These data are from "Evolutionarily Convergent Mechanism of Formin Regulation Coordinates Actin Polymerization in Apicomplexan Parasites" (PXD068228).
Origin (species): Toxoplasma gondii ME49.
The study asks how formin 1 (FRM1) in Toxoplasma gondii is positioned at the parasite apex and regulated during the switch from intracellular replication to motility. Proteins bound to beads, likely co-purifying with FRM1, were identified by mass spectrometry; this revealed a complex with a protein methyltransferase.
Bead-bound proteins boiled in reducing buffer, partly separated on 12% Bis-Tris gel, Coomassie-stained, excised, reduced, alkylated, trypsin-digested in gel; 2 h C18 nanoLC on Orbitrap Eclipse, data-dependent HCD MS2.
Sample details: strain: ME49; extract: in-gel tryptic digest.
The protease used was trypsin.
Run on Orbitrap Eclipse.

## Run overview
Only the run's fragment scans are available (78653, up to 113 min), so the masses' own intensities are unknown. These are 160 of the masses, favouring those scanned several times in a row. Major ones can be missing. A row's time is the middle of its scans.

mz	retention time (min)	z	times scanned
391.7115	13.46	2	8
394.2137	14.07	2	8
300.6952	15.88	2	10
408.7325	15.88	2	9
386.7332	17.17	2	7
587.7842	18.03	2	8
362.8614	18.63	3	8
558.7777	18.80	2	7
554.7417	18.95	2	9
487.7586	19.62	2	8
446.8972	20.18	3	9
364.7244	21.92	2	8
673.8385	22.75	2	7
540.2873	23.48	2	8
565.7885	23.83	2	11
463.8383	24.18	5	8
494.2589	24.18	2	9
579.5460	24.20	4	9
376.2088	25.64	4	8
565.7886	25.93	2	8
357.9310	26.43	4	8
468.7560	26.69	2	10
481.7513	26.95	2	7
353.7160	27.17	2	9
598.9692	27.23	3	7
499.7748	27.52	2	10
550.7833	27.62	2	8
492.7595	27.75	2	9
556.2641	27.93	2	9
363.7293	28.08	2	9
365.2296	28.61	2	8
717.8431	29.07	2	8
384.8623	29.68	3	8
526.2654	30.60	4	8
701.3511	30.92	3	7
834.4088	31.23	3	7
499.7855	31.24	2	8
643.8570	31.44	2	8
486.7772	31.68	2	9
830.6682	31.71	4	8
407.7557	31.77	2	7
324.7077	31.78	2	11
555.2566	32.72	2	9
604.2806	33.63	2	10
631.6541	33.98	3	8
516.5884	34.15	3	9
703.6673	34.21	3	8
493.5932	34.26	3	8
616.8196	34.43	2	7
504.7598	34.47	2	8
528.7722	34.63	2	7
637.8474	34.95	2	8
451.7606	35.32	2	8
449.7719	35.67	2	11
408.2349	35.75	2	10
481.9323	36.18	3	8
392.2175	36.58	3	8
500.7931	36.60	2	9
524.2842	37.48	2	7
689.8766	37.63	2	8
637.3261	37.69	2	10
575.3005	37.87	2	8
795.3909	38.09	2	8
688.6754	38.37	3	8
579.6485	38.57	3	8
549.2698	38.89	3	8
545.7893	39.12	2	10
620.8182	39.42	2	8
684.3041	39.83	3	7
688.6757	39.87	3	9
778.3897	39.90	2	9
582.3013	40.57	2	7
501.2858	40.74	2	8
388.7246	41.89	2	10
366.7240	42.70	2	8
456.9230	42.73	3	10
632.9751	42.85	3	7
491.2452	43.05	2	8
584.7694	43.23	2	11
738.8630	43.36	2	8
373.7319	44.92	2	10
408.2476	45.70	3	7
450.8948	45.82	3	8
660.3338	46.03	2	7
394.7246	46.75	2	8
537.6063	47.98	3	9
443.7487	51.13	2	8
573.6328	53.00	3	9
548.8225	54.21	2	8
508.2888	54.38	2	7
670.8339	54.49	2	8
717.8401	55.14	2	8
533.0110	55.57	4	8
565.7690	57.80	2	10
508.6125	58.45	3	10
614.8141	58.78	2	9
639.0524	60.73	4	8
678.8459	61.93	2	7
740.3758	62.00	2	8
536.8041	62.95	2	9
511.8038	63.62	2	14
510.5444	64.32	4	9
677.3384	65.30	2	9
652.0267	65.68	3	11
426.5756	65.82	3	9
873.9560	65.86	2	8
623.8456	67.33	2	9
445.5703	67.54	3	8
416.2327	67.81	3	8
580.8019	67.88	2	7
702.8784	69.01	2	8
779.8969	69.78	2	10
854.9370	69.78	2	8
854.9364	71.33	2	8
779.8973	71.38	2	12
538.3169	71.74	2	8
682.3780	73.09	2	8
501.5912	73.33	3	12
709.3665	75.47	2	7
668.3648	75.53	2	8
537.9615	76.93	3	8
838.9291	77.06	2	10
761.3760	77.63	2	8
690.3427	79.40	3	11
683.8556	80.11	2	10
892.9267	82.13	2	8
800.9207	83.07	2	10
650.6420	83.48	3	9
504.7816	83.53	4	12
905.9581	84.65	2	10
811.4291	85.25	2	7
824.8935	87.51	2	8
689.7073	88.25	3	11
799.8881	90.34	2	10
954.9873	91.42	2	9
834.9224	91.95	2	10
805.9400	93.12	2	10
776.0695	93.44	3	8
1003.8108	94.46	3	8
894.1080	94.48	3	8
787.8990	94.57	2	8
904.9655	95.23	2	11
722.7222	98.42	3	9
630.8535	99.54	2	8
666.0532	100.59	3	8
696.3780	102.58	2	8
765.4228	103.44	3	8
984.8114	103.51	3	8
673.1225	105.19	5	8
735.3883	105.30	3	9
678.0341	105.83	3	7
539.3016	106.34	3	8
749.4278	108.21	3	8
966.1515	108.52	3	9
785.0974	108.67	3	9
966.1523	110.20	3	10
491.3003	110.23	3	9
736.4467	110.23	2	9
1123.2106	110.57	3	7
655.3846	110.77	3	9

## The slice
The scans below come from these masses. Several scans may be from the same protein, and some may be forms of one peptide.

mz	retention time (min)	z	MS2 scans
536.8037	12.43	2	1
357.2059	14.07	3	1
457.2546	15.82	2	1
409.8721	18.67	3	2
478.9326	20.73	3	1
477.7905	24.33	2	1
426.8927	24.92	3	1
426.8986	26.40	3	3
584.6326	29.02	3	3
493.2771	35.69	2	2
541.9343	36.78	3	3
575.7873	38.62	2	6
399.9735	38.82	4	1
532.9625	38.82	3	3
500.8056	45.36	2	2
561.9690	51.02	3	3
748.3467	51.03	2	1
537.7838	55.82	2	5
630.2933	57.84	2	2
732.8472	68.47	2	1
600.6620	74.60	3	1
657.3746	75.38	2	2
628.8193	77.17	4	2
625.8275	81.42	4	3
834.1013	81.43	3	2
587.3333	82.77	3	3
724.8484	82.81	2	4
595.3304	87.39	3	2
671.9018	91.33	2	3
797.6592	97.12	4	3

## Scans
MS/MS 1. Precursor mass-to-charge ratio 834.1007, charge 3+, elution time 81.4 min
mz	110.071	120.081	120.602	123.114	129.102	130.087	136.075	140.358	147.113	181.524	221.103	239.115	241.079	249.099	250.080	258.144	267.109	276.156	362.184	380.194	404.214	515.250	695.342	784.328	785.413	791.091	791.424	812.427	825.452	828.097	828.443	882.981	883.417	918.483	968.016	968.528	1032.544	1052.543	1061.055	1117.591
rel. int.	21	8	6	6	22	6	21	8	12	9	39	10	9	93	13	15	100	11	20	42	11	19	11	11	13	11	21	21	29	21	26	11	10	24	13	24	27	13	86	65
Fragment ions: 147.113: y1 +K, 276.156: y2 +E, 404.214: y3 +Q, 695.342: y5 +YQ, 825.452: y13++, 918.483: y15++ +AD, 968.016: y16++ +V, 1032.544: y17++ +E, 1061.055: y18++ +G, 1117.591: y19++ +L, 791.091: y20+++ +H, 267.109: b2 +EH, 380.194: b3 +L, 129.102: y1-H2O, 130.087: y1-NH3, 258.144: y2-H2O, 515.250: y4-NH3, 1052.543: y18-NH3++, 249.099: b2-H2O, 362.184: b3-H2O, 239.115: a2, 828.097: precursor-H2O+++, 110.071: imm(H), 136.075: imm(Y), 791.424: y20+++ M+1
Matches:
  EHLGEVADALRPLYLQYQQEK (confidence 0.99)
Source protein: Heat shock protein 101, putative (TGME49_257990, S8GLC5)

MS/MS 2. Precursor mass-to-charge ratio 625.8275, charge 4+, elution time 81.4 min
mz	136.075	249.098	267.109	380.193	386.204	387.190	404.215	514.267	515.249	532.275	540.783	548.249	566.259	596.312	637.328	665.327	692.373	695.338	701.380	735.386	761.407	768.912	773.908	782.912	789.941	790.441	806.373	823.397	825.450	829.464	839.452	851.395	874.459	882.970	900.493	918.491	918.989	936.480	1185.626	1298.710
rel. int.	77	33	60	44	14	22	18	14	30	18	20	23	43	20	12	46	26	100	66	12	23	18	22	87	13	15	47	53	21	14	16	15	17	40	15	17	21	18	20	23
Same neutral mass as scan 1, in a different charge state and at about the same time. The peaks in common include scan 1's b2, b3, y3, y5, y13++ and y15++.
Fragment ions: 404.215: y3 +QEK, 532.275: y4 +Q, 695.338: y5 +Y, 823.397: y6 +Q, 936.480: y7 +L, 789.941: y12++, 825.450: y13++ +A, 882.970: y14++ +D, 918.491: y15++ +A, 267.109: b2 +EH, 380.193: b3 +L, 566.259: b5 +GE, 665.327: b6 +V, 851.395: b8 +AD, 596.312: b11++ +ALR, 701.380: b13++ +PL, 782.912: b14++ +Y, 839.452: b15++ +L, 386.204: y3-H2O, 387.190: y3-NH3, 514.267: y4-H2O, 515.249: y4-NH3, 806.373: y6-NH3, 874.459: y14-NH3++, 249.098: b2-H2O, 548.249: b5-H2O, 692.373: b13-H2O++, 773.908: b14-H2O++, 637.328: a6, 136.075: imm(Y), 790.441: y12++ M+1, 918.989: y15++ M+1
Matches:
  EHLGEVADALRPLYLQYQQEK (confidence 0.99)
Source protein: Heat shock protein 101, putative (TGME49_257990, S8GLC5)

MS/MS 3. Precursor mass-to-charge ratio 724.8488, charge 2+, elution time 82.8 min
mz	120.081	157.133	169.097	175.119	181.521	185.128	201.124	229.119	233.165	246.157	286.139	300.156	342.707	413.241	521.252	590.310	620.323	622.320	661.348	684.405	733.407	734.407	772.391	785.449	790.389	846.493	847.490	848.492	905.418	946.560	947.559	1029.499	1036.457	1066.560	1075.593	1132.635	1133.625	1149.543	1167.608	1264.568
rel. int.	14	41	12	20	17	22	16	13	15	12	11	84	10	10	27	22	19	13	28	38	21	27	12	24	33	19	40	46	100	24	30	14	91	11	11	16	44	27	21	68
Fragment ions: 175.119: y1 +R, 246.157: y2 +A, 590.310: y5 +C[Carbamidomethyl]AI, 661.348: y6 +A, 790.389: y7 +E, 905.418: y8 +D, 1036.457: y9 +M, 1149.543: y10 +L, 1264.568: y11 +D, 185.128: b2 +AI, 300.156: b3 +D, 413.241: b4 +L, 157.133: a2, 201.124: ID-CO internal, 229.119: ID internal
Matches:
  AIDLMDEAC[Carbamidomethyl]AIAR (confidence 0.99)
Source protein: Heat shock protein 101, putative (TGME49_257990, S8GLC5)

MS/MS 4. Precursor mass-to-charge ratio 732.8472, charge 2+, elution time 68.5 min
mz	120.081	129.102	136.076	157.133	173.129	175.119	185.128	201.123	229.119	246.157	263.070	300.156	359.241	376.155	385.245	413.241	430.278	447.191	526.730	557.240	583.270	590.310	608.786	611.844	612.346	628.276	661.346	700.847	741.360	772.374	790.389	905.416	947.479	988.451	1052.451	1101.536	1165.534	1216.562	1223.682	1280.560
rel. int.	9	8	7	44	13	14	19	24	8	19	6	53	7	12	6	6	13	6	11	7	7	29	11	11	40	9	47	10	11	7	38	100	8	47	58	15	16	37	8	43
Compared with scan 3, the neutral mass is about 16.00 Da heavier. Recurring here: scan 3's b3, b4, y1, y2, y5, y6, y7 and y8. Shifted by that mass: scan 3's y9 to 1052.451, y10 to 1165.534, y11 to 1280.560.
Fragment ions: 175.119: y1 +R, 246.157: y2 +A, 359.241: y3 +I, 430.278: y4 +A, 590.310: y5 +C[Carbamidomethyl], 661.346: y6 +A, 790.389: y7 +E, 905.416: y8 +D, 1052.451: y9 +M[Oxidation], 526.730: y9++, 1165.534: y10 +L, 583.270: y10++, 1280.560: y11 +D, 185.128: b2 +AI, 300.156: b3 +D, 413.241: b4 +L, 772.374: y7-H2O, 988.451: y9-CH4SO, 1101.536: y10-CH4SO, 1216.562: y11-CH4SO, 157.133: a2, 385.245: a4, 700.847: precursor-CH4SO++, 201.123: ID-CO internal, 229.119: ID internal, 263.070: M[Oxidation]D internal, 376.155: DLM[Oxidation] internal
Matches:
  AIDLM[Oxidation]DEAC[Carbamidomethyl]AIAR (confidence 0.99)
Source protein: Heat shock protein 101, putative (TGME49_257990, S8GLC5)

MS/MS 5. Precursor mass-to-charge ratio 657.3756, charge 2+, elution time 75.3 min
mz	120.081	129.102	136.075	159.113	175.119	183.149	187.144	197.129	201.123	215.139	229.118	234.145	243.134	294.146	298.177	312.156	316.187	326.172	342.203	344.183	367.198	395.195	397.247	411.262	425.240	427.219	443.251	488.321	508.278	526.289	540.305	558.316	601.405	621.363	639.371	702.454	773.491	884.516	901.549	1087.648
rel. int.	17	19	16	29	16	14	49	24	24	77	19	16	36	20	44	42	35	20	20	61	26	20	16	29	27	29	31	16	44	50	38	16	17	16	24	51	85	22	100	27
Fragment ions: 175.119: y1 +R, 488.321: y4 +SIL, 601.405: y5 +I, 702.454: y6 +T, 773.491: y7 +A, 901.549: y8 +Q, 1087.648: y10 +SV, 884.516: y8-NH3, 395.195: b4-H2O
Matches:
  EPSVQATISILR (confidence 0.99)
Source protein: Heat shock protein 101, putative (TGME49_257990, S8GLC5)

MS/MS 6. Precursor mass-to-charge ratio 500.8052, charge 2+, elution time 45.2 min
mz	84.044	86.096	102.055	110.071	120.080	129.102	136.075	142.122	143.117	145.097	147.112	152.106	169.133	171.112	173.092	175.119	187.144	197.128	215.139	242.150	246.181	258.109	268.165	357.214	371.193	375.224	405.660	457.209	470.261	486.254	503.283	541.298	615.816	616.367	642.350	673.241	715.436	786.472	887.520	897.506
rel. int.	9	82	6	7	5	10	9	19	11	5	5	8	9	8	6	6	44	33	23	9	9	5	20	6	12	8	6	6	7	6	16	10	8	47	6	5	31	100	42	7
Fragment ions: 147.112: y1 +K, 246.181: y2 +V, 375.224: y3 +E, 503.283: y4 +Q, 616.367: y5 +L, 715.436: y6 +V, 786.472: y7 +A, 887.520: y8 +T, 215.139: b2 +LT, 129.102: y1-H2O, 357.214: y3-H2O, 486.254: y4-NH3, 197.128: b2-H2O, 268.165: b3-H2O, 187.144: a2, 143.117: AV-CO internal, 145.097: TA-CO internal, 171.112: AV internal, 173.092: TA internal, 242.150: LQ internal, 258.109: QE internal, 371.193: LQE internal, 470.261: VLQE internal, 84.044: imm(E-H2O), 86.096: imm(L/I), 102.055: imm(E)
Matches:
  LTAVLQEVK (confidence 0.99)
Source protein: Heat shock protein 101, putative (TGME49_257990, S8GLC5)

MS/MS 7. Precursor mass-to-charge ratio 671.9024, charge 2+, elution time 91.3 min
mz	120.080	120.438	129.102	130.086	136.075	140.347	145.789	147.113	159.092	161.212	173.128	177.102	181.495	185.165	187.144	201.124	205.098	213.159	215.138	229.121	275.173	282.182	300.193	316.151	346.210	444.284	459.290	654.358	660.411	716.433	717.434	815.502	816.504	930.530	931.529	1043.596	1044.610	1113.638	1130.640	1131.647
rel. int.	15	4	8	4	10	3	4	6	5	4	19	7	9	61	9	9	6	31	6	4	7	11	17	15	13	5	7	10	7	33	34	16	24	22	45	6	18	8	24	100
Fragment ions: 147.113: y1 +K, 275.173: y3 +GA, 346.210: y4 +A, 459.290: y5 +I, 716.433: y8 +GSL, 815.502: y9 +V, 930.530: y10 +D, 1130.640: y12 +SL, 213.159: b2 +LV, 300.193: b3 +S, 129.102: y1-H2O, 130.086: y1-NH3, 201.124: y2-NH3, 282.182: b3-H2O, 185.165: a2, 229.121: LD internal, 316.151: SLD internal
Matches:
  LVSLDVGSLIAGAK (confidence 0.99)
Source protein: Heat shock protein 101, putative (TGME49_257990, S8GLC5)

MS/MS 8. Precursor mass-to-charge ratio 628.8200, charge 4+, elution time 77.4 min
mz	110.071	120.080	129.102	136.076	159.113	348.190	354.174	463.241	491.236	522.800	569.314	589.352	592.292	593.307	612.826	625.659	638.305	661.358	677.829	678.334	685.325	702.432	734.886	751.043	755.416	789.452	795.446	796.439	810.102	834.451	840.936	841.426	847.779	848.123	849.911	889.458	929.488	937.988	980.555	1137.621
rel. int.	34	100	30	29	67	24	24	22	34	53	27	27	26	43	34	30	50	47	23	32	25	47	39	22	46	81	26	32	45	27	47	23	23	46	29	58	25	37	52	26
Fragment ions: 589.352: y5, 702.432: y6 +L, 789.452: y7 +S, 1137.621: y10 +PNH, 569.314: y10++, 612.826: y11++ +S, 661.358: y12++ +P, 734.886: y13++ +F, 840.936: y15++ +PD, 889.458: y16++ +P, 593.307: y16+++, 937.988: y17++ +P, 625.659: y17+++, 638.305: b5, 929.488: y17-NH3++, 491.236: PQQH internal, 110.071: imm(H), 120.080: imm(F)
Matches:
  FPQQHPPPDFPSPNHSLMAVLR (confidence 0.90)
Source protein: Heat shock protein 101, putative (TGME49_257990, S8GLC5)

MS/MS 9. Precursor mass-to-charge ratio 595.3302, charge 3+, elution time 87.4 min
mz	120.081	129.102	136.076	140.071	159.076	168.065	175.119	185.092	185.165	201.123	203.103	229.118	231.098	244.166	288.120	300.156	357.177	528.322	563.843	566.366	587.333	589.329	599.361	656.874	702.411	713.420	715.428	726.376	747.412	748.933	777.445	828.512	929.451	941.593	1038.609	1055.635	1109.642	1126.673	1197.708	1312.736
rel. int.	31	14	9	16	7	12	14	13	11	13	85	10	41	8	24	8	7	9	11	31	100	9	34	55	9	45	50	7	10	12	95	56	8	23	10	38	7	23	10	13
Fragment ions: 175.119: y1 +R, 587.333: y5, 715.428: y6 +K, 828.512: y7 +L, 941.593: y8 +L, 1055.635: y9 +N, 528.322: y9++, 1126.673: y10 +A, 563.843: y10++, 1197.708: y11 +A, 599.361: y11++, 1312.736: y12 +D, 656.874: y12++, 713.420: y13++ +L, 748.933: y14++ +A, 777.445: y15++ +G, 231.098: b2 +TE, 288.120: b3 +G, 1038.609: y9-NH3, 1109.642: y10-NH3, 203.103: a2, 589.329: precursor-H2O+++, 201.123: LD-CO internal, 229.118: LD internal, 300.156: ALD internal, 357.177: GALD internal
Matches:
  TEGALDAANLLKPMLAR (confidence 0.99)
Source protein: Heat shock protein 101, putative (TGME49_257990, S8GLC5)

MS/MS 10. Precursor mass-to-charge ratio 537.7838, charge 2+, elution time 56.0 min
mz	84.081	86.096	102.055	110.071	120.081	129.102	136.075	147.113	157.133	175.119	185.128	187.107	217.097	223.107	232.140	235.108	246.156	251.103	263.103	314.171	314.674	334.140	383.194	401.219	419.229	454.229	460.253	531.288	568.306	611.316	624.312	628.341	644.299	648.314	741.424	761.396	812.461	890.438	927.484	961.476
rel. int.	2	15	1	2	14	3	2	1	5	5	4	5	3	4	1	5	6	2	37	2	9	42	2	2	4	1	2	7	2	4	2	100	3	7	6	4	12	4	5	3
Fragment ions: 175.119: y1 +R, 246.156: y2 +A, 531.288: y5 +GVE, 628.341: y6 +P, 314.674: y6++, 741.424: y7 +L, 812.461: y8 +A, 927.484: y9 +D, 263.103: b2 +FD, 334.140: b3 +A, 611.316: y6-NH3, 235.108: a2, 383.194: PGVE internal, 454.229: PGVEA internal, 86.096: imm(L/I), 102.055: imm(E), 120.081: imm(F)
Matches:
  FDALPGVEAR (confidence 0.99)
Source protein: Heat shock protein 101, putative (TGME49_257990, S8GLC5)
Another precursor seems to contribute: IAEIGMGLDR/2 at m/z 537.78, with 185.128: b2, 314.171: b3, 460.253: y4, 648.314: y6, 761.396: y7, 890.438: y8, 961.476: y9

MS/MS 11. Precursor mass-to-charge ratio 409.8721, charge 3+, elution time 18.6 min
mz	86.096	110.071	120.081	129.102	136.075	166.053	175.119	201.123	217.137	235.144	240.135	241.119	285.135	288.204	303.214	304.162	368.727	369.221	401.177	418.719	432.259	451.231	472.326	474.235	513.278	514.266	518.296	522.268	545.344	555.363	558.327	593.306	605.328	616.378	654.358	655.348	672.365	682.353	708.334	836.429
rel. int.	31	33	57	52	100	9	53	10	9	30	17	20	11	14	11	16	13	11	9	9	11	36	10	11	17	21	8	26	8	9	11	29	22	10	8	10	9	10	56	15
Fragment ions: 175.119: y1 +R, 304.162: y2 +E, 451.231: y3 +F, 522.268: y4 +A, 593.306: y5 +A, 708.334: y6 +D, 836.429: y7 +K, 418.719: y7++, 474.235: y8-H2O++, 235.144: a2, 120.081: imm(F), 136.075: imm(Y)
Matches:
  YVEKDAAFER (confidence 0.99)
Source protein: Heat shock protein 101, putative (TGME49_257990, S8GLC5)

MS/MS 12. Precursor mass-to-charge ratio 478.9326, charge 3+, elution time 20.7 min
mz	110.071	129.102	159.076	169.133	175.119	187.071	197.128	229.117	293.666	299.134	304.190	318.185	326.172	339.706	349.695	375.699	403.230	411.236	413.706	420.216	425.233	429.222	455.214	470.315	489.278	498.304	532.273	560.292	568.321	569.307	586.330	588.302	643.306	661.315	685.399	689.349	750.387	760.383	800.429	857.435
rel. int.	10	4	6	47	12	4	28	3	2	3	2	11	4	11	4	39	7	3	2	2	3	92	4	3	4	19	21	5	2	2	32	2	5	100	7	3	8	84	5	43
Fragment ions: 175.119: y1 +R, 489.278: y4 +SNL, 586.330: y5 +P, 293.666: y5++, 685.399: y6 +V, 800.429: y7 +D, 498.304: b4, 318.185: b5++ +H, 750.387: b6 +D, 375.699: b6++, 425.233: b7++ +V, 568.321: y5-H2O, 569.307: y5-NH3, 299.134: PSN internal, 110.071: imm(H)
Matches:
  RIVEHDVPSNLR (confidence 0.99)
Source protein: Heat shock protein 101, putative (TGME49_257990, S8GLC5)
Another precursor seems to contribute: VPVEEVER/2 at m/z 478.76, with 197.128: b2, 403.230: y3, 532.273: y4, 661.315: y5, 760.383: y6, 857.435: y7

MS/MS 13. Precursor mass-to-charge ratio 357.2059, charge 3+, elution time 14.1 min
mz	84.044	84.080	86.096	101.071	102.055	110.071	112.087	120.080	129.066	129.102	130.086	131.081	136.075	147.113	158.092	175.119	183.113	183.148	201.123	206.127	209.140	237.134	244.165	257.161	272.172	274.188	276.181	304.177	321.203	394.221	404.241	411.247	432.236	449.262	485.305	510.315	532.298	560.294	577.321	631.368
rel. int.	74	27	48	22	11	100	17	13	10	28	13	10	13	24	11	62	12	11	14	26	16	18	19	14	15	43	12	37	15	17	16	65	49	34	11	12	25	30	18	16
Fragment ions: 175.119: y1 +R, 274.188: y2 +V, 411.247: y3 +H, 206.127: y3++, 510.315: y4 +V, 304.177: b2 +RF, 432.236: b3 +Q, 560.294: b4 +Q, 158.092: y1-NH3, 257.161: y2-NH3, 394.221: y3-NH3, 276.181: a2, 404.241: a3, 532.298: a4, 209.140: VH-CO internal, 237.134: VH internal, 84.044: imm(Q-NH3), 101.071: imm(Q), 110.071: imm(H), 112.087: imm(R-NH3), 120.080: imm(F)
Matches:
  RFQQVHVR (confidence 0.99)
Source protein: Heat shock protein 101, putative (TGME49_257990, S8GLC5)

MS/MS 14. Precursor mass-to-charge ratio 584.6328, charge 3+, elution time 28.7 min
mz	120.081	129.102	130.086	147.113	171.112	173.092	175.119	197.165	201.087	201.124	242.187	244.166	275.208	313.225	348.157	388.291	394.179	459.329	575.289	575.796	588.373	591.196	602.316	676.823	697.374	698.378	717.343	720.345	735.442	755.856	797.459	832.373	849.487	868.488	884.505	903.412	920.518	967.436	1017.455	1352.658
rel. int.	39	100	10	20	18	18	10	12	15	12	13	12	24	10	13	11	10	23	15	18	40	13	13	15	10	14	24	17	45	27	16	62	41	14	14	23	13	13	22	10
Fragment ions: 147.113: y1 +K, 275.208: y2 +K, 388.291: y3 +L, 459.329: y4 +A, 588.373: y5 +E, 735.442: y6 +F, 849.487: y7 +N, 920.518: y8 +A, 575.796: y10++ +DD, 1352.658: y12 +SD, 676.823: y12++, 720.345: y13++ +S, 755.856: y14++ +A, 242.187: b2 +KI, 313.225: b3 +A, 602.316: b6 +SSD, 717.343: b7 +D, 832.373: b8 +D, 903.412: b9 +A, 1017.455: b10 +N, 129.102: y1-H2O, 130.086: y1-NH3, 173.092: EA-CO internal, 201.087: EA internal, 348.157: FEA internal, 120.081: imm(F)
Matches:
  KIASSDDDANFEALKK (confidence 0.99)
Source protein: Heat shock protein 101, putative (TGME49_257990, S8GLC5)

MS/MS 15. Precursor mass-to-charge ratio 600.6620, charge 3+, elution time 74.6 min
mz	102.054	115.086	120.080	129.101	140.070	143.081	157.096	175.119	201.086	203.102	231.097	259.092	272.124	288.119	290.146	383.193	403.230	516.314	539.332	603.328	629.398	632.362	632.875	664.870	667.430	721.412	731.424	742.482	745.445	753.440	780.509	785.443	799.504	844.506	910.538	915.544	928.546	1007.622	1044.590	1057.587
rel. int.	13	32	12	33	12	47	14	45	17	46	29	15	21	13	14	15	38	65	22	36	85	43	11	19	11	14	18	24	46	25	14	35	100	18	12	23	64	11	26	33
Relative to scan 9, the neutral mass is about 16.00 Da heavier. The peaks in common include that scan's b2, b3 and y1. Shifted by that mass, divided by the ion's charge: that scan's y5 to 603.328, y6 to 731.424, y7 to 844.506, y12++ to 664.870, y13++ to 721.412.
Fragment ions: 175.119: y1 +R, 603.328: y5, 731.424: y6 +K, 844.506: y7 +L, 664.870: y12++, 721.412: y13++ +L, 785.443: y15++ +GA, 231.097: b2 +TE, 288.119: b3 +G, 539.332: y5-CH4SO, 780.509: y7-CH4SO, 632.875: y12-CH4SO++, 753.440: y15-CH4SO++, 203.102: a2, 102.054: imm(E)
Matches:
  TEGALDAANLLKPM[Oxidation]LAR (confidence 0.99)
Source protein: Heat shock protein 101, putative (TGME49_257990, S8GLC5)
Another precursor seems to contribute: AAEEGLLLLDR/2 at m/z 600.33, with 143.081: b2, 272.124: b3, 290.146: y2, 403.230: y3, 516.314: y4, 629.398: y5, 742.482: y6, 799.504: y7, 928.546: y8, 1057.587: y9

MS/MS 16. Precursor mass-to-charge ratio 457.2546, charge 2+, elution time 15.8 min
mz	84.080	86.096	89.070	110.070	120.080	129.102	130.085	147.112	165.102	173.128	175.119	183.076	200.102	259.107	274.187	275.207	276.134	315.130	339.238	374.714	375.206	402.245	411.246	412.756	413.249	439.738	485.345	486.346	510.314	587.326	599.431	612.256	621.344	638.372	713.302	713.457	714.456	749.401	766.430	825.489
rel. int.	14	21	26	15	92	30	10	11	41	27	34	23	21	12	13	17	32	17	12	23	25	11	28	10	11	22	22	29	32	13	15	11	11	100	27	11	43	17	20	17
Relative to scan 13, this peptide measures about 156.10 Da lighter. Recurring here: that scan's y1, y2, y3 and y4. Moved by the same mass: scan 13's b3 to 276.134 (b2 here).
Fragment ions: 175.119: y1 +R, 274.187: y2 +V, 411.246: y3 +H, 510.314: y4 +V, 638.372: y5 +Q, 766.430: y6 +Q, 276.134: b2 +FQ, 621.344: y5-NH3, 749.401: y6-NH3, 375.206: y6-NH3++, 259.107: b2-NH3, 110.070: imm(H), 120.080: imm(F)
Matches:
  FQQVHVR (confidence 0.99)
Source protein: Heat shock protein 101, putative (TGME49_257990, S8GLC5)

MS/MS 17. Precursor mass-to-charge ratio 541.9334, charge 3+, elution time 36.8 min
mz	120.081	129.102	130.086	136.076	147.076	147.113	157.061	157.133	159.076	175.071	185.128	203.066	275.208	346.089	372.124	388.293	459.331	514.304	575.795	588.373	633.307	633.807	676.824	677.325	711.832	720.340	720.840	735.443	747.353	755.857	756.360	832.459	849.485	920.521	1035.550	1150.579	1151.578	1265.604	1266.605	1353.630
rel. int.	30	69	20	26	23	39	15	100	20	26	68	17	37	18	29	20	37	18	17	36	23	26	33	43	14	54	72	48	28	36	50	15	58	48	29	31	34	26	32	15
Compared with scan 14, this peptide measures about 128.10 Da lighter. The peaks in common include scan 14's y5, y6, y7, y8, y10++, y12++, y13++ and y14++. Shifted by that mass: scan 14's b3 to 185.128 (b2 here).
Fragment ions: 147.113: y1 +K, 275.208: y2 +K, 388.293: y3 +L, 459.331: y4 +A, 588.373: y5 +E, 735.443: y6 +F, 849.485: y7 +N, 920.521: y8 +A, 1035.550: y9 +D, 1150.579: y10 +D, 575.795: y10++, 1265.604: y11 +D, 633.307: y11++, 676.824: y12++ +S, 720.340: y13++ +S, 755.857: y14++ +A, 185.128: b2 +IA, 129.102: y1-H2O, 130.086: y1-NH3, 832.459: y7-NH3, 711.832: y13-NH3++, 157.133: a2, 147.076: SS-CO internal, 157.061: SS-H2O internal, 159.076: AS internal, 175.071: SS internal, 203.066: SD internal, 346.089: DDD internal, 120.081: imm(F), 633.807: y11++ M+1, 677.325: y12++ M+1, 720.840: y13++ M+1, 756.360: y14++ M+1, 1151.578: y10 M+1, 1266.605: y11 M+1
Matches:
  IASSDDDANFEALKK (confidence 0.99)
Source protein: Heat shock protein 101, putative (TGME49_257990, S8GLC5)

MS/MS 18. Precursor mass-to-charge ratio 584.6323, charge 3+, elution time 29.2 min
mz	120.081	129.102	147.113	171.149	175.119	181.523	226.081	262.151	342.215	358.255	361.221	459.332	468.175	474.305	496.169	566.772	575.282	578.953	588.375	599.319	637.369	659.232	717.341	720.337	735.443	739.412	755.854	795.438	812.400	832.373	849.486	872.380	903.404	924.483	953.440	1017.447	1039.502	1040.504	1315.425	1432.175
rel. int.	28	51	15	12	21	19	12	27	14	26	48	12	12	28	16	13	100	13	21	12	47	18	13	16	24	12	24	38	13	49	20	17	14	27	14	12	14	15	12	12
The same precursor as scan 14. Recurring here: that scan's b10, y1, y4, y5, y6, y7, y13++ and y14++.
Fragment ions: 147.113: y1 +K, 459.332: y4 +ALK, 588.375: y5 +E, 735.443: y6 +F, 849.486: y7 +N, 720.337: y13++, 755.854: y14++ +A, 812.400: y15++ +I, 717.341: b7, 832.373: b8 +D, 903.404: b9 +A, 1017.447: b10 +N, 129.102: y1-H2O, 578.953: precursor-NH3+++, 120.081: imm(F)
Matches:
  KIASSDDDANFEALKK (confidence 0.99)
Source protein: Heat shock protein 101, putative (TGME49_257990, S8GLC5)

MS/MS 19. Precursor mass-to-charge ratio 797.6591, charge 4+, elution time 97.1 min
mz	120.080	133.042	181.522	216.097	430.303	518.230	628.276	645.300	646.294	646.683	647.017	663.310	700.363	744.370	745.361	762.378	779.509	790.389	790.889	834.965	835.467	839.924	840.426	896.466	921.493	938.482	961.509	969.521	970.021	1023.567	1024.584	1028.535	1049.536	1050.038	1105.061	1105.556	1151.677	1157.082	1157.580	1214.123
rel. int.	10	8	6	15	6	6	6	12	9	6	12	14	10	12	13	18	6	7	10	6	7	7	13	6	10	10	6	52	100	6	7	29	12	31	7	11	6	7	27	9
Fragment ions: 430.303: y4, 779.509: y7 +VHL, 1151.677: y10 +KED, 834.965: y14++, 969.521: y17++ +PGD, 646.683: y17+++, 1049.536: y18++ +C[Carbamidomethyl], 1157.082: y20++ +SQ, 216.097: b2 +QS, 663.310: b6, 762.378: b7 +V, 1105.061: y19-NH3++, 645.300: b6-H2O, 744.370: b7-H2O, 120.080: imm(F), 133.042: imm(C(cam)), 647.017: y17+++ M+1, 835.467: y14++ M+1, 970.021: y17++ M+1, 1105.556: y19-NH3++ M+1
Matches:
  QSFATQVLSQC[Carbamidomethyl]PGDFEQLKEDVHLAVLK (confidence 0.90)
Source protein: Heat shock protein 101, putative (TGME49_257990, S8GLC5)

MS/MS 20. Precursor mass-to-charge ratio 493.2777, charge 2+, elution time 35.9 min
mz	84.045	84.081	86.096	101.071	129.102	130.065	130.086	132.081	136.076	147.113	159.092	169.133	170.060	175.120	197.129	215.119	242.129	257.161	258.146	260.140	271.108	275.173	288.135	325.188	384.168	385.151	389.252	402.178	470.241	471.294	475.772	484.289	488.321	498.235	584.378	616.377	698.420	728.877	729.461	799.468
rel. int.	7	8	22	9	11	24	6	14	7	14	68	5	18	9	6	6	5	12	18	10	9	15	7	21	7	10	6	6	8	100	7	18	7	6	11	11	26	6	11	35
Fragment ions: 147.113: y1 +K, 275.173: y2 +Q, 471.294: y4 +PV, 584.378: y5 +I, 698.420: y6 +N, 799.468: y7 +T, 288.135: b2 +WT, 402.178: b3 +N, 129.102: y1-H2O, 130.086: y1-NH3, 257.161: y2-H2O, 258.146: y2-NH3, 384.168: b3-H2O, 385.151: b3-NH3, 498.235: b4-NH3, 260.140: a2, 169.133: PV-CO internal, 197.129: PV internal, 325.188: NIP internal, 84.045: imm(Q-NH3), 84.081: imm(K-NH3), 86.096: imm(L/I), 101.071: imm(Q), 159.092: imm(W)
Matches:
  WTNIPVQK (confidence 0.99)
Source protein: Heat shock protein 101, putative (TGME49_257990, S8GLC5)
Another precursor seems to contribute: QQLQVTIR/2 at m/z 493.29, with 175.120: y1, 389.252: y3, 488.321: y4, 616.377: y5, 729.461: y6

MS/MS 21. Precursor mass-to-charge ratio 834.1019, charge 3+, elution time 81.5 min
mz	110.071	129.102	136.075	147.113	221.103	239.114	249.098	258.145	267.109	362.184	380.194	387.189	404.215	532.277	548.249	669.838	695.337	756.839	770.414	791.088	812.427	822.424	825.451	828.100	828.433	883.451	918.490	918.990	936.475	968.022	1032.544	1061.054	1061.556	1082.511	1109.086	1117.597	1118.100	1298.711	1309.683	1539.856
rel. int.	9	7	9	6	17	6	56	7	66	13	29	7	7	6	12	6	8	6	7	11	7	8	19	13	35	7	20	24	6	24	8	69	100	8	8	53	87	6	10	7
The same neutral mass as scan 2, in a different charge state and at about the same time. The peaks in common include that scan's b2, b3, y3, y4, y5, y7, y13++ and y15++.
Fragment ions: 147.113: y1 +K, 404.215: y3 +QE, 532.277: y4 +Q, 695.337: y5 +Y, 936.475: y7 +LQ, 1309.683: y10 +PLY, 825.451: y13++ +ALR, 918.490: y15++ +AD, 968.022: y16++ +V, 1032.544: y17++ +E, 1061.054: y18++ +G, 1117.597: y19++ +L, 791.088: y20+++ +H, 267.109: b2 +EH, 380.194: b3 +L, 129.102: y1-H2O, 258.145: y2-H2O, 387.189: y3-NH3, 1082.511: y8-NH3, 1109.086: y19-NH3++, 249.098: b2-H2O, 362.184: b3-H2O, 548.249: b5-H2O, 239.114: a2, 828.100: precursor-H2O+++, 828.433: precursor-NH3+++, 110.071: imm(H), 136.075: imm(Y), 918.990: y15++ M+1, 1061.556: y18++ M+1, 1118.100: y19++ M+1
Matches:
  EHLGEVADALRPLYLQYQQEK (confidence 0.99)
Source protein: Heat shock protein 101, putative (TGME49_257990, S8GLC5)

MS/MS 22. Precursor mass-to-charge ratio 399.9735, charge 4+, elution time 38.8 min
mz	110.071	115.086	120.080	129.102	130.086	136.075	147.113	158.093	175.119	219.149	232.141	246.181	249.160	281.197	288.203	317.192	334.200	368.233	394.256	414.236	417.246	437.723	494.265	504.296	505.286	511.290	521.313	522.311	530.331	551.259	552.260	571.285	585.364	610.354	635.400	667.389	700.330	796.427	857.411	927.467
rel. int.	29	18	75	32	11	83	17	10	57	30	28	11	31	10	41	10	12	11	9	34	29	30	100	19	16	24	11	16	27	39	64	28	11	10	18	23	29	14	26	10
Fragment ions: 175.119: y1 +R, 288.203: y2 +I, 417.246: y3 +E, 437.723: y7++, 494.265: y8++ +I, 414.236: b4, 511.290: b5 +P, 610.354: b6 +V, 158.093: y1-NH3, 857.411: y7-NH3, 281.197: b3-H2O
Matches:
  GKLDPVIGREDEIR (confidence 0.99)
Source protein: Heat shock protein 101, putative (TGME49_257990, S8GLC5)

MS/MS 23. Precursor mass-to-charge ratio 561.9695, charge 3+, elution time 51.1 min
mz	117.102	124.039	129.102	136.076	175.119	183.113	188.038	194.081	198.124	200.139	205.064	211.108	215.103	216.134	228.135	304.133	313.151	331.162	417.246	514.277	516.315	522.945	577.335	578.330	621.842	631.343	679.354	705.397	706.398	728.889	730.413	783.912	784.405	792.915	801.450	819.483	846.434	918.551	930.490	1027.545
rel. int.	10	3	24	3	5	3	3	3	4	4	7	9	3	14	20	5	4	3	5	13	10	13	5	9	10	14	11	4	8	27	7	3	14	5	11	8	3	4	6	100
Fragment ions: 175.119: y1 +R, 417.246: y3 +LE, 516.315: y4 +V, 631.343: y5 +D, 730.413: y6 +V, 801.450: y7 +A, 930.490: y8 +E, 1027.545: y9 +P, 514.277: y9++, 621.842: y11++ +SK, 679.354: y12++ +D, 728.889: y13++ +V, 792.915: y14++ +Q, 228.135: b2 +VQ, 783.912: y14-H2O++, 211.108: b2-NH3, 200.139: a2, 198.124: SK-H2O internal, 215.103: VD internal, 216.134: SK internal, 313.151: DSK-H2O internal, 331.162: DSK internal
Matches:
  VQVDSKPEAVDVLER (confidence 0.99)
Source protein: Heat shock protein 101, putative (TGME49_257990, S8GLC5)

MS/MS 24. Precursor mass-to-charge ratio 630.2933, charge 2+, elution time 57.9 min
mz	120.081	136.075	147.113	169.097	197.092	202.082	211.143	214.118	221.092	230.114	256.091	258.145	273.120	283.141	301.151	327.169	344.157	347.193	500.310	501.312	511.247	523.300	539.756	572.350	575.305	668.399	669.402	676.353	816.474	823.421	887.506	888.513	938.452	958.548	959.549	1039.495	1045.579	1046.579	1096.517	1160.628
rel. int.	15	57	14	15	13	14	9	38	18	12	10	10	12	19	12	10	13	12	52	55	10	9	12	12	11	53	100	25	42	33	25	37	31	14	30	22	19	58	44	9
Fragment ions: 147.113: y1 +K, 347.193: y3 +AE, 575.305: y5 +DL, 676.353: y6 +T, 823.421: y7 +F, 938.452: y8 +D, 1039.495: y9 +T, 1096.517: y10 +G, 221.092: b2 +YG, 258.145: y2-H2O, 511.247: y9-H2O++, 539.756: y10-H2O++, 120.081: imm(F), 136.075: imm(Y)
Matches:
  YGTDFTDLAEK (confidence 0.99)
Source protein: Heat shock protein 101, putative (TGME49_257990, S8GLC5)

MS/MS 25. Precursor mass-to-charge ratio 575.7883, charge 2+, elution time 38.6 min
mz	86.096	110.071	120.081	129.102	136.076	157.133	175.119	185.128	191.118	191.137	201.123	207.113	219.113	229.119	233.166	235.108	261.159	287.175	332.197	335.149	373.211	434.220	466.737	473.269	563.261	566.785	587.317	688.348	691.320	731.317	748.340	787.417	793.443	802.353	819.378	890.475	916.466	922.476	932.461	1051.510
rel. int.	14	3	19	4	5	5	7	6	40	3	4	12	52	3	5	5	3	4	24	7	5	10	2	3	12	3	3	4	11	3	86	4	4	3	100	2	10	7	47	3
Fragment ions: 175.119: y1 +R, 335.149: y2 +C[Carbamidomethyl], 434.220: y3 +V, 563.261: y4 +E, 691.320: y5 +Q, 748.340: y6 +G, 819.378: y7 +A, 932.461: y8 +L, 466.737: y8++, 219.113: b2 +AF, 332.197: b3 +L, 731.317: y6-NH3, 802.353: y7-NH3, 191.118: a2, 566.785: precursor-H2O++, 157.133: LA-CO internal, 185.128: LA internal, 201.123: EV-CO internal, 229.119: EV internal, 233.166: FL-CO internal, 261.159: FL internal, 86.096: imm(L/I), 120.081: imm(F)
Matches:
  AFLAGQEVC[Carbamidomethyl]R (confidence 0.99)
Source protein: Heat shock protein 101, putative (TGME49_257990, S8GLC5)
Another precursor seems to contribute: AYEVLSDPEK/2 at m/z 575.79, with 235.108: b2, 373.211: y3, 688.348: y6, 787.417: y7, 916.466: y8

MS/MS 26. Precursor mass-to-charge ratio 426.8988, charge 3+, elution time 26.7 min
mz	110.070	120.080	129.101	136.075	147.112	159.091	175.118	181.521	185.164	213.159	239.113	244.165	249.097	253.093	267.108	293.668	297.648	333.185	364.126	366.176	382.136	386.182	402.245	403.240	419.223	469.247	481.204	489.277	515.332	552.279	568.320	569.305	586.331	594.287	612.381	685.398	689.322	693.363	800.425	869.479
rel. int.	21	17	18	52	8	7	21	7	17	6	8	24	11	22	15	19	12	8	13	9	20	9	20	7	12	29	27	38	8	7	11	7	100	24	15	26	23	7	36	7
Against scan 12, this peptide measures about 156.10 Da lighter. The peaks in common include that scan's y1, y4, y5, y5++, y6 and y7. Moved by the same mass, divided by the ion's charge: scan 12's b6 to 594.287 (b5 here), b6++ to 297.648 (b5++ here).
Fragment ions: 175.118: y1 +R, 402.245: y3 +NL, 489.277: y4 +S, 586.331: y5 +P, 293.668: y5++, 685.398: y6 +V, 800.425: y7 +D, 469.247: y8++ +H, 213.159: b2 +IV, 594.287: b5 +EHD, 297.648: b5++, 568.320: y5-H2O, 569.305: y5-NH3, 185.164: a2, 239.113: EH-CO internal, 249.097: EH-H2O internal, 253.093: HD internal, 267.108: EH internal, 364.126: EHD-H2O internal, 366.176: VEH internal, 382.136: EHD internal, 481.204: VEHD internal, 110.070: imm(H)
Matches:
  IVEHDVPSNLR (confidence 0.99)
Source protein: Heat shock protein 101, putative (TGME49_257990, S8GLC5)

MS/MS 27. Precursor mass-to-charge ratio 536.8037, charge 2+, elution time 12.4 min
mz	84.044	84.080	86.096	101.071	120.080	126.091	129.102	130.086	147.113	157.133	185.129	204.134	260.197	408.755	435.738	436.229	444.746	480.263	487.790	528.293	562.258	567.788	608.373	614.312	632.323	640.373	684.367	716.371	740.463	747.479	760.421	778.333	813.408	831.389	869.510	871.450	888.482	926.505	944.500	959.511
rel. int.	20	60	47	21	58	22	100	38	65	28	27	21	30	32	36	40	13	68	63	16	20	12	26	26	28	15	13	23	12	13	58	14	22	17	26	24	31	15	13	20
Fragment ions: 147.113: y1 +K, 260.197: y2 +L, 632.323: y5 +QDE, 760.421: y6 +K, 888.482: y7 +Q, 444.746: y7++, 959.511: y8 +A, 480.263: y8++, 185.129: b2 +LA, 684.367: b6, 813.408: b7 +E, 926.505: b8 +L, 129.102: y1-H2O, 130.086: y1-NH3, 614.312: y5-H2O, 871.450: y7-NH3, 435.738: y7-H2O++, 436.229: y7-NH3++, 157.133: a2, 528.293: precursor-NH3++, 84.044: imm(E-H2O), 84.080: imm(K-NH3), 86.096: imm(L/I), 101.071: imm(Q)
Matches:
  LAQKQDELK (confidence 0.99)
Source protein: Heat shock protein 101, putative (TGME49_257990, S8GLC5)

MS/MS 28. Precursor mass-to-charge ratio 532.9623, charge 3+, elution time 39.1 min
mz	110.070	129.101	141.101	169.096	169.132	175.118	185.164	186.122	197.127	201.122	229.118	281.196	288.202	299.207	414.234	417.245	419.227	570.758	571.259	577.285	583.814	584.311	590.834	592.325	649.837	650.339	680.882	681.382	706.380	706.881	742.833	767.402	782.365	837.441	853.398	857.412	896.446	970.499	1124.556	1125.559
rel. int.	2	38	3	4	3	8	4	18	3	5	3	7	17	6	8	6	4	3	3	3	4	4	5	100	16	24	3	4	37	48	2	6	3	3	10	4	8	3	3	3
The same neutral mass as scan 22, in a different charge state and at about the same time. Recurring here: scan 22's b4, y1, y2 and y3.
Fragment ions: 175.118: y1 +R, 288.202: y2 +I, 417.245: y3 +E, 592.325: y10++, 649.837: y11++ +D, 706.380: y12++ +L, 186.122: b2 +GK, 299.207: b3 +L, 414.234: b4 +D, 857.412: y7-NH3, 970.499: y8-NH3, 583.814: y10-NH3++, 169.096: b2-NH3, 281.196: b3-H2O, 141.101: b3-H2O++, 169.132: PV-CO internal, 197.127: PV internal, 201.122: LD-CO internal, 229.118: LD internal, 584.311: y10-NH3++ M+1, 650.339: y11++ M+1, 706.881: y12++ M+1
Matches:
  GKLDPVIGREDEIR (confidence 0.90)
Source protein: Heat shock protein 101, putative (TGME49_257990, S8GLC5)

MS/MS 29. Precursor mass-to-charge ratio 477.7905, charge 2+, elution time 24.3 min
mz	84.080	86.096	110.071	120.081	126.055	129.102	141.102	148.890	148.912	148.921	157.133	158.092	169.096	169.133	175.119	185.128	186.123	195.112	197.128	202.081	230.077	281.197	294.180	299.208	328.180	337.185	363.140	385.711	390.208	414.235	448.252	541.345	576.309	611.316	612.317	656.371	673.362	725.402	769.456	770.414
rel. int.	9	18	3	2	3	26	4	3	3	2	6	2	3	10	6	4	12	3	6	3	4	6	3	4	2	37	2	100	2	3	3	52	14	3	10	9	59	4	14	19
Compared with scan 28, this peptide measures about 642.30 Da lighter. The peaks in common include that scan's b2, b3, b4 and y1.
Fragment ions: 175.119: y1 +R, 541.345: y5, 656.371: y6 +D, 769.456: y7 +L, 186.123: b2 +GK, 299.208: b3 +L, 414.235: b4 +D, 158.092: y1-NH3, 169.096: b2-NH3, 281.197: b3-H2O, 84.080: imm(K-NH3), 86.096: imm(L/I)
Matches:
  GKLDPVIGR (confidence 0.99)
Source protein: Heat shock protein 101, putative (TGME49_257990, S8GLC5)
Another precursor seems to contribute: LAPPVSAGSR/2 at m/z 477.77, with 185.128: b2, 390.208: y4, 576.309: y6, 673.362: y7, 770.414: y8

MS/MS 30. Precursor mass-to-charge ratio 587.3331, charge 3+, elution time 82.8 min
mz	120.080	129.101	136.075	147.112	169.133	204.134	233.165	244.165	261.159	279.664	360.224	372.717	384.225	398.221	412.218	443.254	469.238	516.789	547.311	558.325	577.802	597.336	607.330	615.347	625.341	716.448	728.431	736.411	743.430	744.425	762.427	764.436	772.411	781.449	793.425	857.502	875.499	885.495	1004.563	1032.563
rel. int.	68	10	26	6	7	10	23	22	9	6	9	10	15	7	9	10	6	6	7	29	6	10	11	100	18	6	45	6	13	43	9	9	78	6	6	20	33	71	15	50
Fragment ions: 147.112: y1 +K, 204.134: y2 +G, 360.224: y4 +GV, 558.325: y6 +PT, 279.664: y6++, 615.347: y7 +G, 728.431: y8 +L, 875.499: y9 +F, 625.341: b6, 772.411: b7 +F, 885.495: b8 +L, 443.254: b8++, 1032.563: b9 +F, 516.789: b9++, 129.101: y1-H2O, 597.336: y7-H2O, 607.330: b6-H2O, 857.502: a8, 1004.563: a9, 233.165: FL-CO internal, 261.159: FL internal, 412.218: PTGVG internal, 120.080: imm(F)
Matches:
  NRPIGSFLFLGPTGVGK (confidence 0.99)
Source protein: Heat shock protein 101, putative (TGME49_257990, S8GLC5)

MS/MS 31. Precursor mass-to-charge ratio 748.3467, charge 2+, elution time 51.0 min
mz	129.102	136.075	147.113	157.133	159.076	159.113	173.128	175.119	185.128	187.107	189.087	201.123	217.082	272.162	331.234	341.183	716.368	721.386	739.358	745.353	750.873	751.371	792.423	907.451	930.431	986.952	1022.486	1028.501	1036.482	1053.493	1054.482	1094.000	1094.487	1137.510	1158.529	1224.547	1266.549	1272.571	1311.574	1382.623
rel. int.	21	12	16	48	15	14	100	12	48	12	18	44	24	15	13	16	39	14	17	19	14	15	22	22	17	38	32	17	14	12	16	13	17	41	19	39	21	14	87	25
Against scan 17, this peptide measures about 128.10 Da lighter. The peaks in common include that scan's b2 and y1. Moved by the same mass: that scan's y4 to 331.234 (y3 here), y7 to 721.386 (y6 here), y8 to 792.423 (y7 here), y9 to 907.451 (y8 here), y10 to 1022.486 (y9 here).
Fragment ions: 147.113: y1 +K, 331.234: y3 +AL, 721.386: y6 +NFE, 792.423: y7 +A, 907.451: y8 +D, 1022.486: y9 +D, 1137.510: y10 +D, 1224.547: y11 +S, 1311.574: y12 +S, 1382.623: y13 +A, 185.128: b2 +IA, 272.162: b3 +S, 129.102: y1-H2O, 341.183: b4-H2O, 157.133: a2, 739.358: precursor-H2O++, 159.076: AS internal
Matches:
  IASSDDDANFEALK (confidence 0.99)
Source protein: Heat shock protein 101, putative (TGME49_257990, S8GLC5)

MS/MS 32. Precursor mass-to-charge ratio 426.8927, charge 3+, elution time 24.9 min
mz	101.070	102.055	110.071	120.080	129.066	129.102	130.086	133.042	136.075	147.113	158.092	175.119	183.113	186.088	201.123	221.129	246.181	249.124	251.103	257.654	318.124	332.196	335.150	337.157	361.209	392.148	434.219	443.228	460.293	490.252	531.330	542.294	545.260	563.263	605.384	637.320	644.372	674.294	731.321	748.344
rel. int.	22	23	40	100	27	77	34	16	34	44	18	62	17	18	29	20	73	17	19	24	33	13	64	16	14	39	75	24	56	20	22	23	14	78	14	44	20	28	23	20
Compared with scan 25, the neutral mass is about 128.09 Da heavier. The peaks in common include that scan's y1, y2, y3, y4 and y6. Moved by the same mass: scan 25's b3 to 460.293 (b4 here).
Fragment ions: 175.119: y1 +R, 335.150: y2 +C[Carbamidomethyl], 434.219: y3 +V, 563.263: y4 +E, 748.344: y6 +GQ, 460.293: b4, 531.330: b5 +A, 158.092: y1-NH3, 318.124: y2-NH3, 674.294: y5-NH3, 337.157: y5-H2O++, 731.321: y6-NH3, 183.113: b2-NH3, 257.654: b5-NH3++, 129.066: AG internal, 186.088: GQ internal, 332.196: AFL internal, 101.070: imm(Q), 102.055: imm(E), 120.080: imm(F), 133.042: imm(C(cam))
Matches:
  KAFLAGQEVC[Carbamidomethyl]R (confidence 0.99)
Source protein: Heat shock protein 101, putative (TGME49_257990, S8GLC5)

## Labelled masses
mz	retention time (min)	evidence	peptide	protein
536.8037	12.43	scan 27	LAQKQDELK	Heat shock protein 101, putative (S8GLC5)
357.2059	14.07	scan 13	RFQQVHVR	Heat shock protein 101, putative (S8GLC5)
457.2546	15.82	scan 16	FQQVHVR	Heat shock protein 101, putative (S8GLC5)
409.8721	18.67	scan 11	YVEKDAAFER	Heat shock protein 101, putative (S8GLC5)
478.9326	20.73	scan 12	RIVEHDVPSNLR	Heat shock protein 101, putative (S8GLC5)
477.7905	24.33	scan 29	GKLDPVIGR	Heat shock protein 101, putative (S8GLC5)
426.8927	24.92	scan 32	KAFLAGQEVC[Carbamidomethyl]R	Heat shock protein 101, putative (S8GLC5)
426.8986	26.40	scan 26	IVEHDVPSNLR	Heat shock protein 101, putative (S8GLC5)
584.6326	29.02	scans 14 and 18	KIASSDDDANFEALKK	Heat shock protein 101, putative (S8GLC5)
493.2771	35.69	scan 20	WTNIPVQK	Heat shock protein 101, putative (S8GLC5)
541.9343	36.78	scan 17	IASSDDDANFEALKK	Heat shock protein 101, putative (S8GLC5)
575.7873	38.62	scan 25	AFLAGQEVC[Carbamidomethyl]R	Heat shock protein 101, putative (S8GLC5)
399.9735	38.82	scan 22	GKLDPVIGREDEIR	Heat shock protein 101, putative (S8GLC5)
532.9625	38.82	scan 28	GKLDPVIGREDEIR	Heat shock protein 101, putative (S8GLC5)
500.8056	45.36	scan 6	LTAVLQEVK	Heat shock protein 101, putative (S8GLC5)
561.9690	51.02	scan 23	VQVDSKPEAVDVLER	Heat shock protein 101, putative (S8GLC5)
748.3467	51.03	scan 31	IASSDDDANFEALK	Heat shock protein 101, putative (S8GLC5)
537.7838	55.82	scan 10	FDALPGVEAR	Heat shock protein 101, putative (S8GLC5)
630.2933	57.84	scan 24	YGTDFTDLAEK	Heat shock protein 101, putative (S8GLC5)
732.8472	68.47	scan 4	AIDLM[Oxidation]DEAC[Carbamidomethyl]AIAR	Heat shock protein 101, putative (S8GLC5)
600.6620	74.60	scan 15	TEGALDAANLLKPM[Oxidation]LAR	Heat shock protein 101, putative (S8GLC5)
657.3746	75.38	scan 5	EPSVQATISILR	Heat shock protein 101, putative (S8GLC5)
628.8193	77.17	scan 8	FPQQHPPPDFPSPNHSLMAVLR	Heat shock protein 101, putative (S8GLC5)
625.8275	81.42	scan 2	EHLGEVADALRPLYLQYQQEK	Heat shock protein 101, putative (S8GLC5)
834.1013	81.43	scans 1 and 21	EHLGEVADALRPLYLQYQQEK	Heat shock protein 101, putative (S8GLC5)
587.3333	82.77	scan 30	NRPIGSFLFLGPTGVGK	Heat shock protein 101, putative (S8GLC5)
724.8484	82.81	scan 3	AIDLMDEAC[Carbamidomethyl]AIAR	Heat shock protein 101, putative (S8GLC5)
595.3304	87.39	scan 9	TEGALDAANLLKPMLAR	Heat shock protein 101, putative (S8GLC5)
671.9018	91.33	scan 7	LVSLDVGSLIAGAK	Heat shock protein 101, putative (S8GLC5)
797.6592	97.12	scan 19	QSFATQVLSQC[Carbamidomethyl]PGDFEQLKEDVHLAVLK	Heat shock protein 101, putative (S8GLC5)

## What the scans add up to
- Scans 1, 2, 3, 4, 5, 6, 7, 8, 9, 10, 11, 12, 13, 14, 15, 16, 17, 18, 19, 20, 21, 22, 23, 24, 25, 26, 27, 28, 29, 30, 31 and 32: 26 peptides of Heat shock protein 101, putative (TGME49_257990, S8GLC5). These scans cover residues 12-22, 43-92, 147-187, 221-232, 235-248, 257-265, 287-303, 320-349, 388-415, 444-464, 473-481, 501-510, 545-552 and 597-613 of its 927 residues.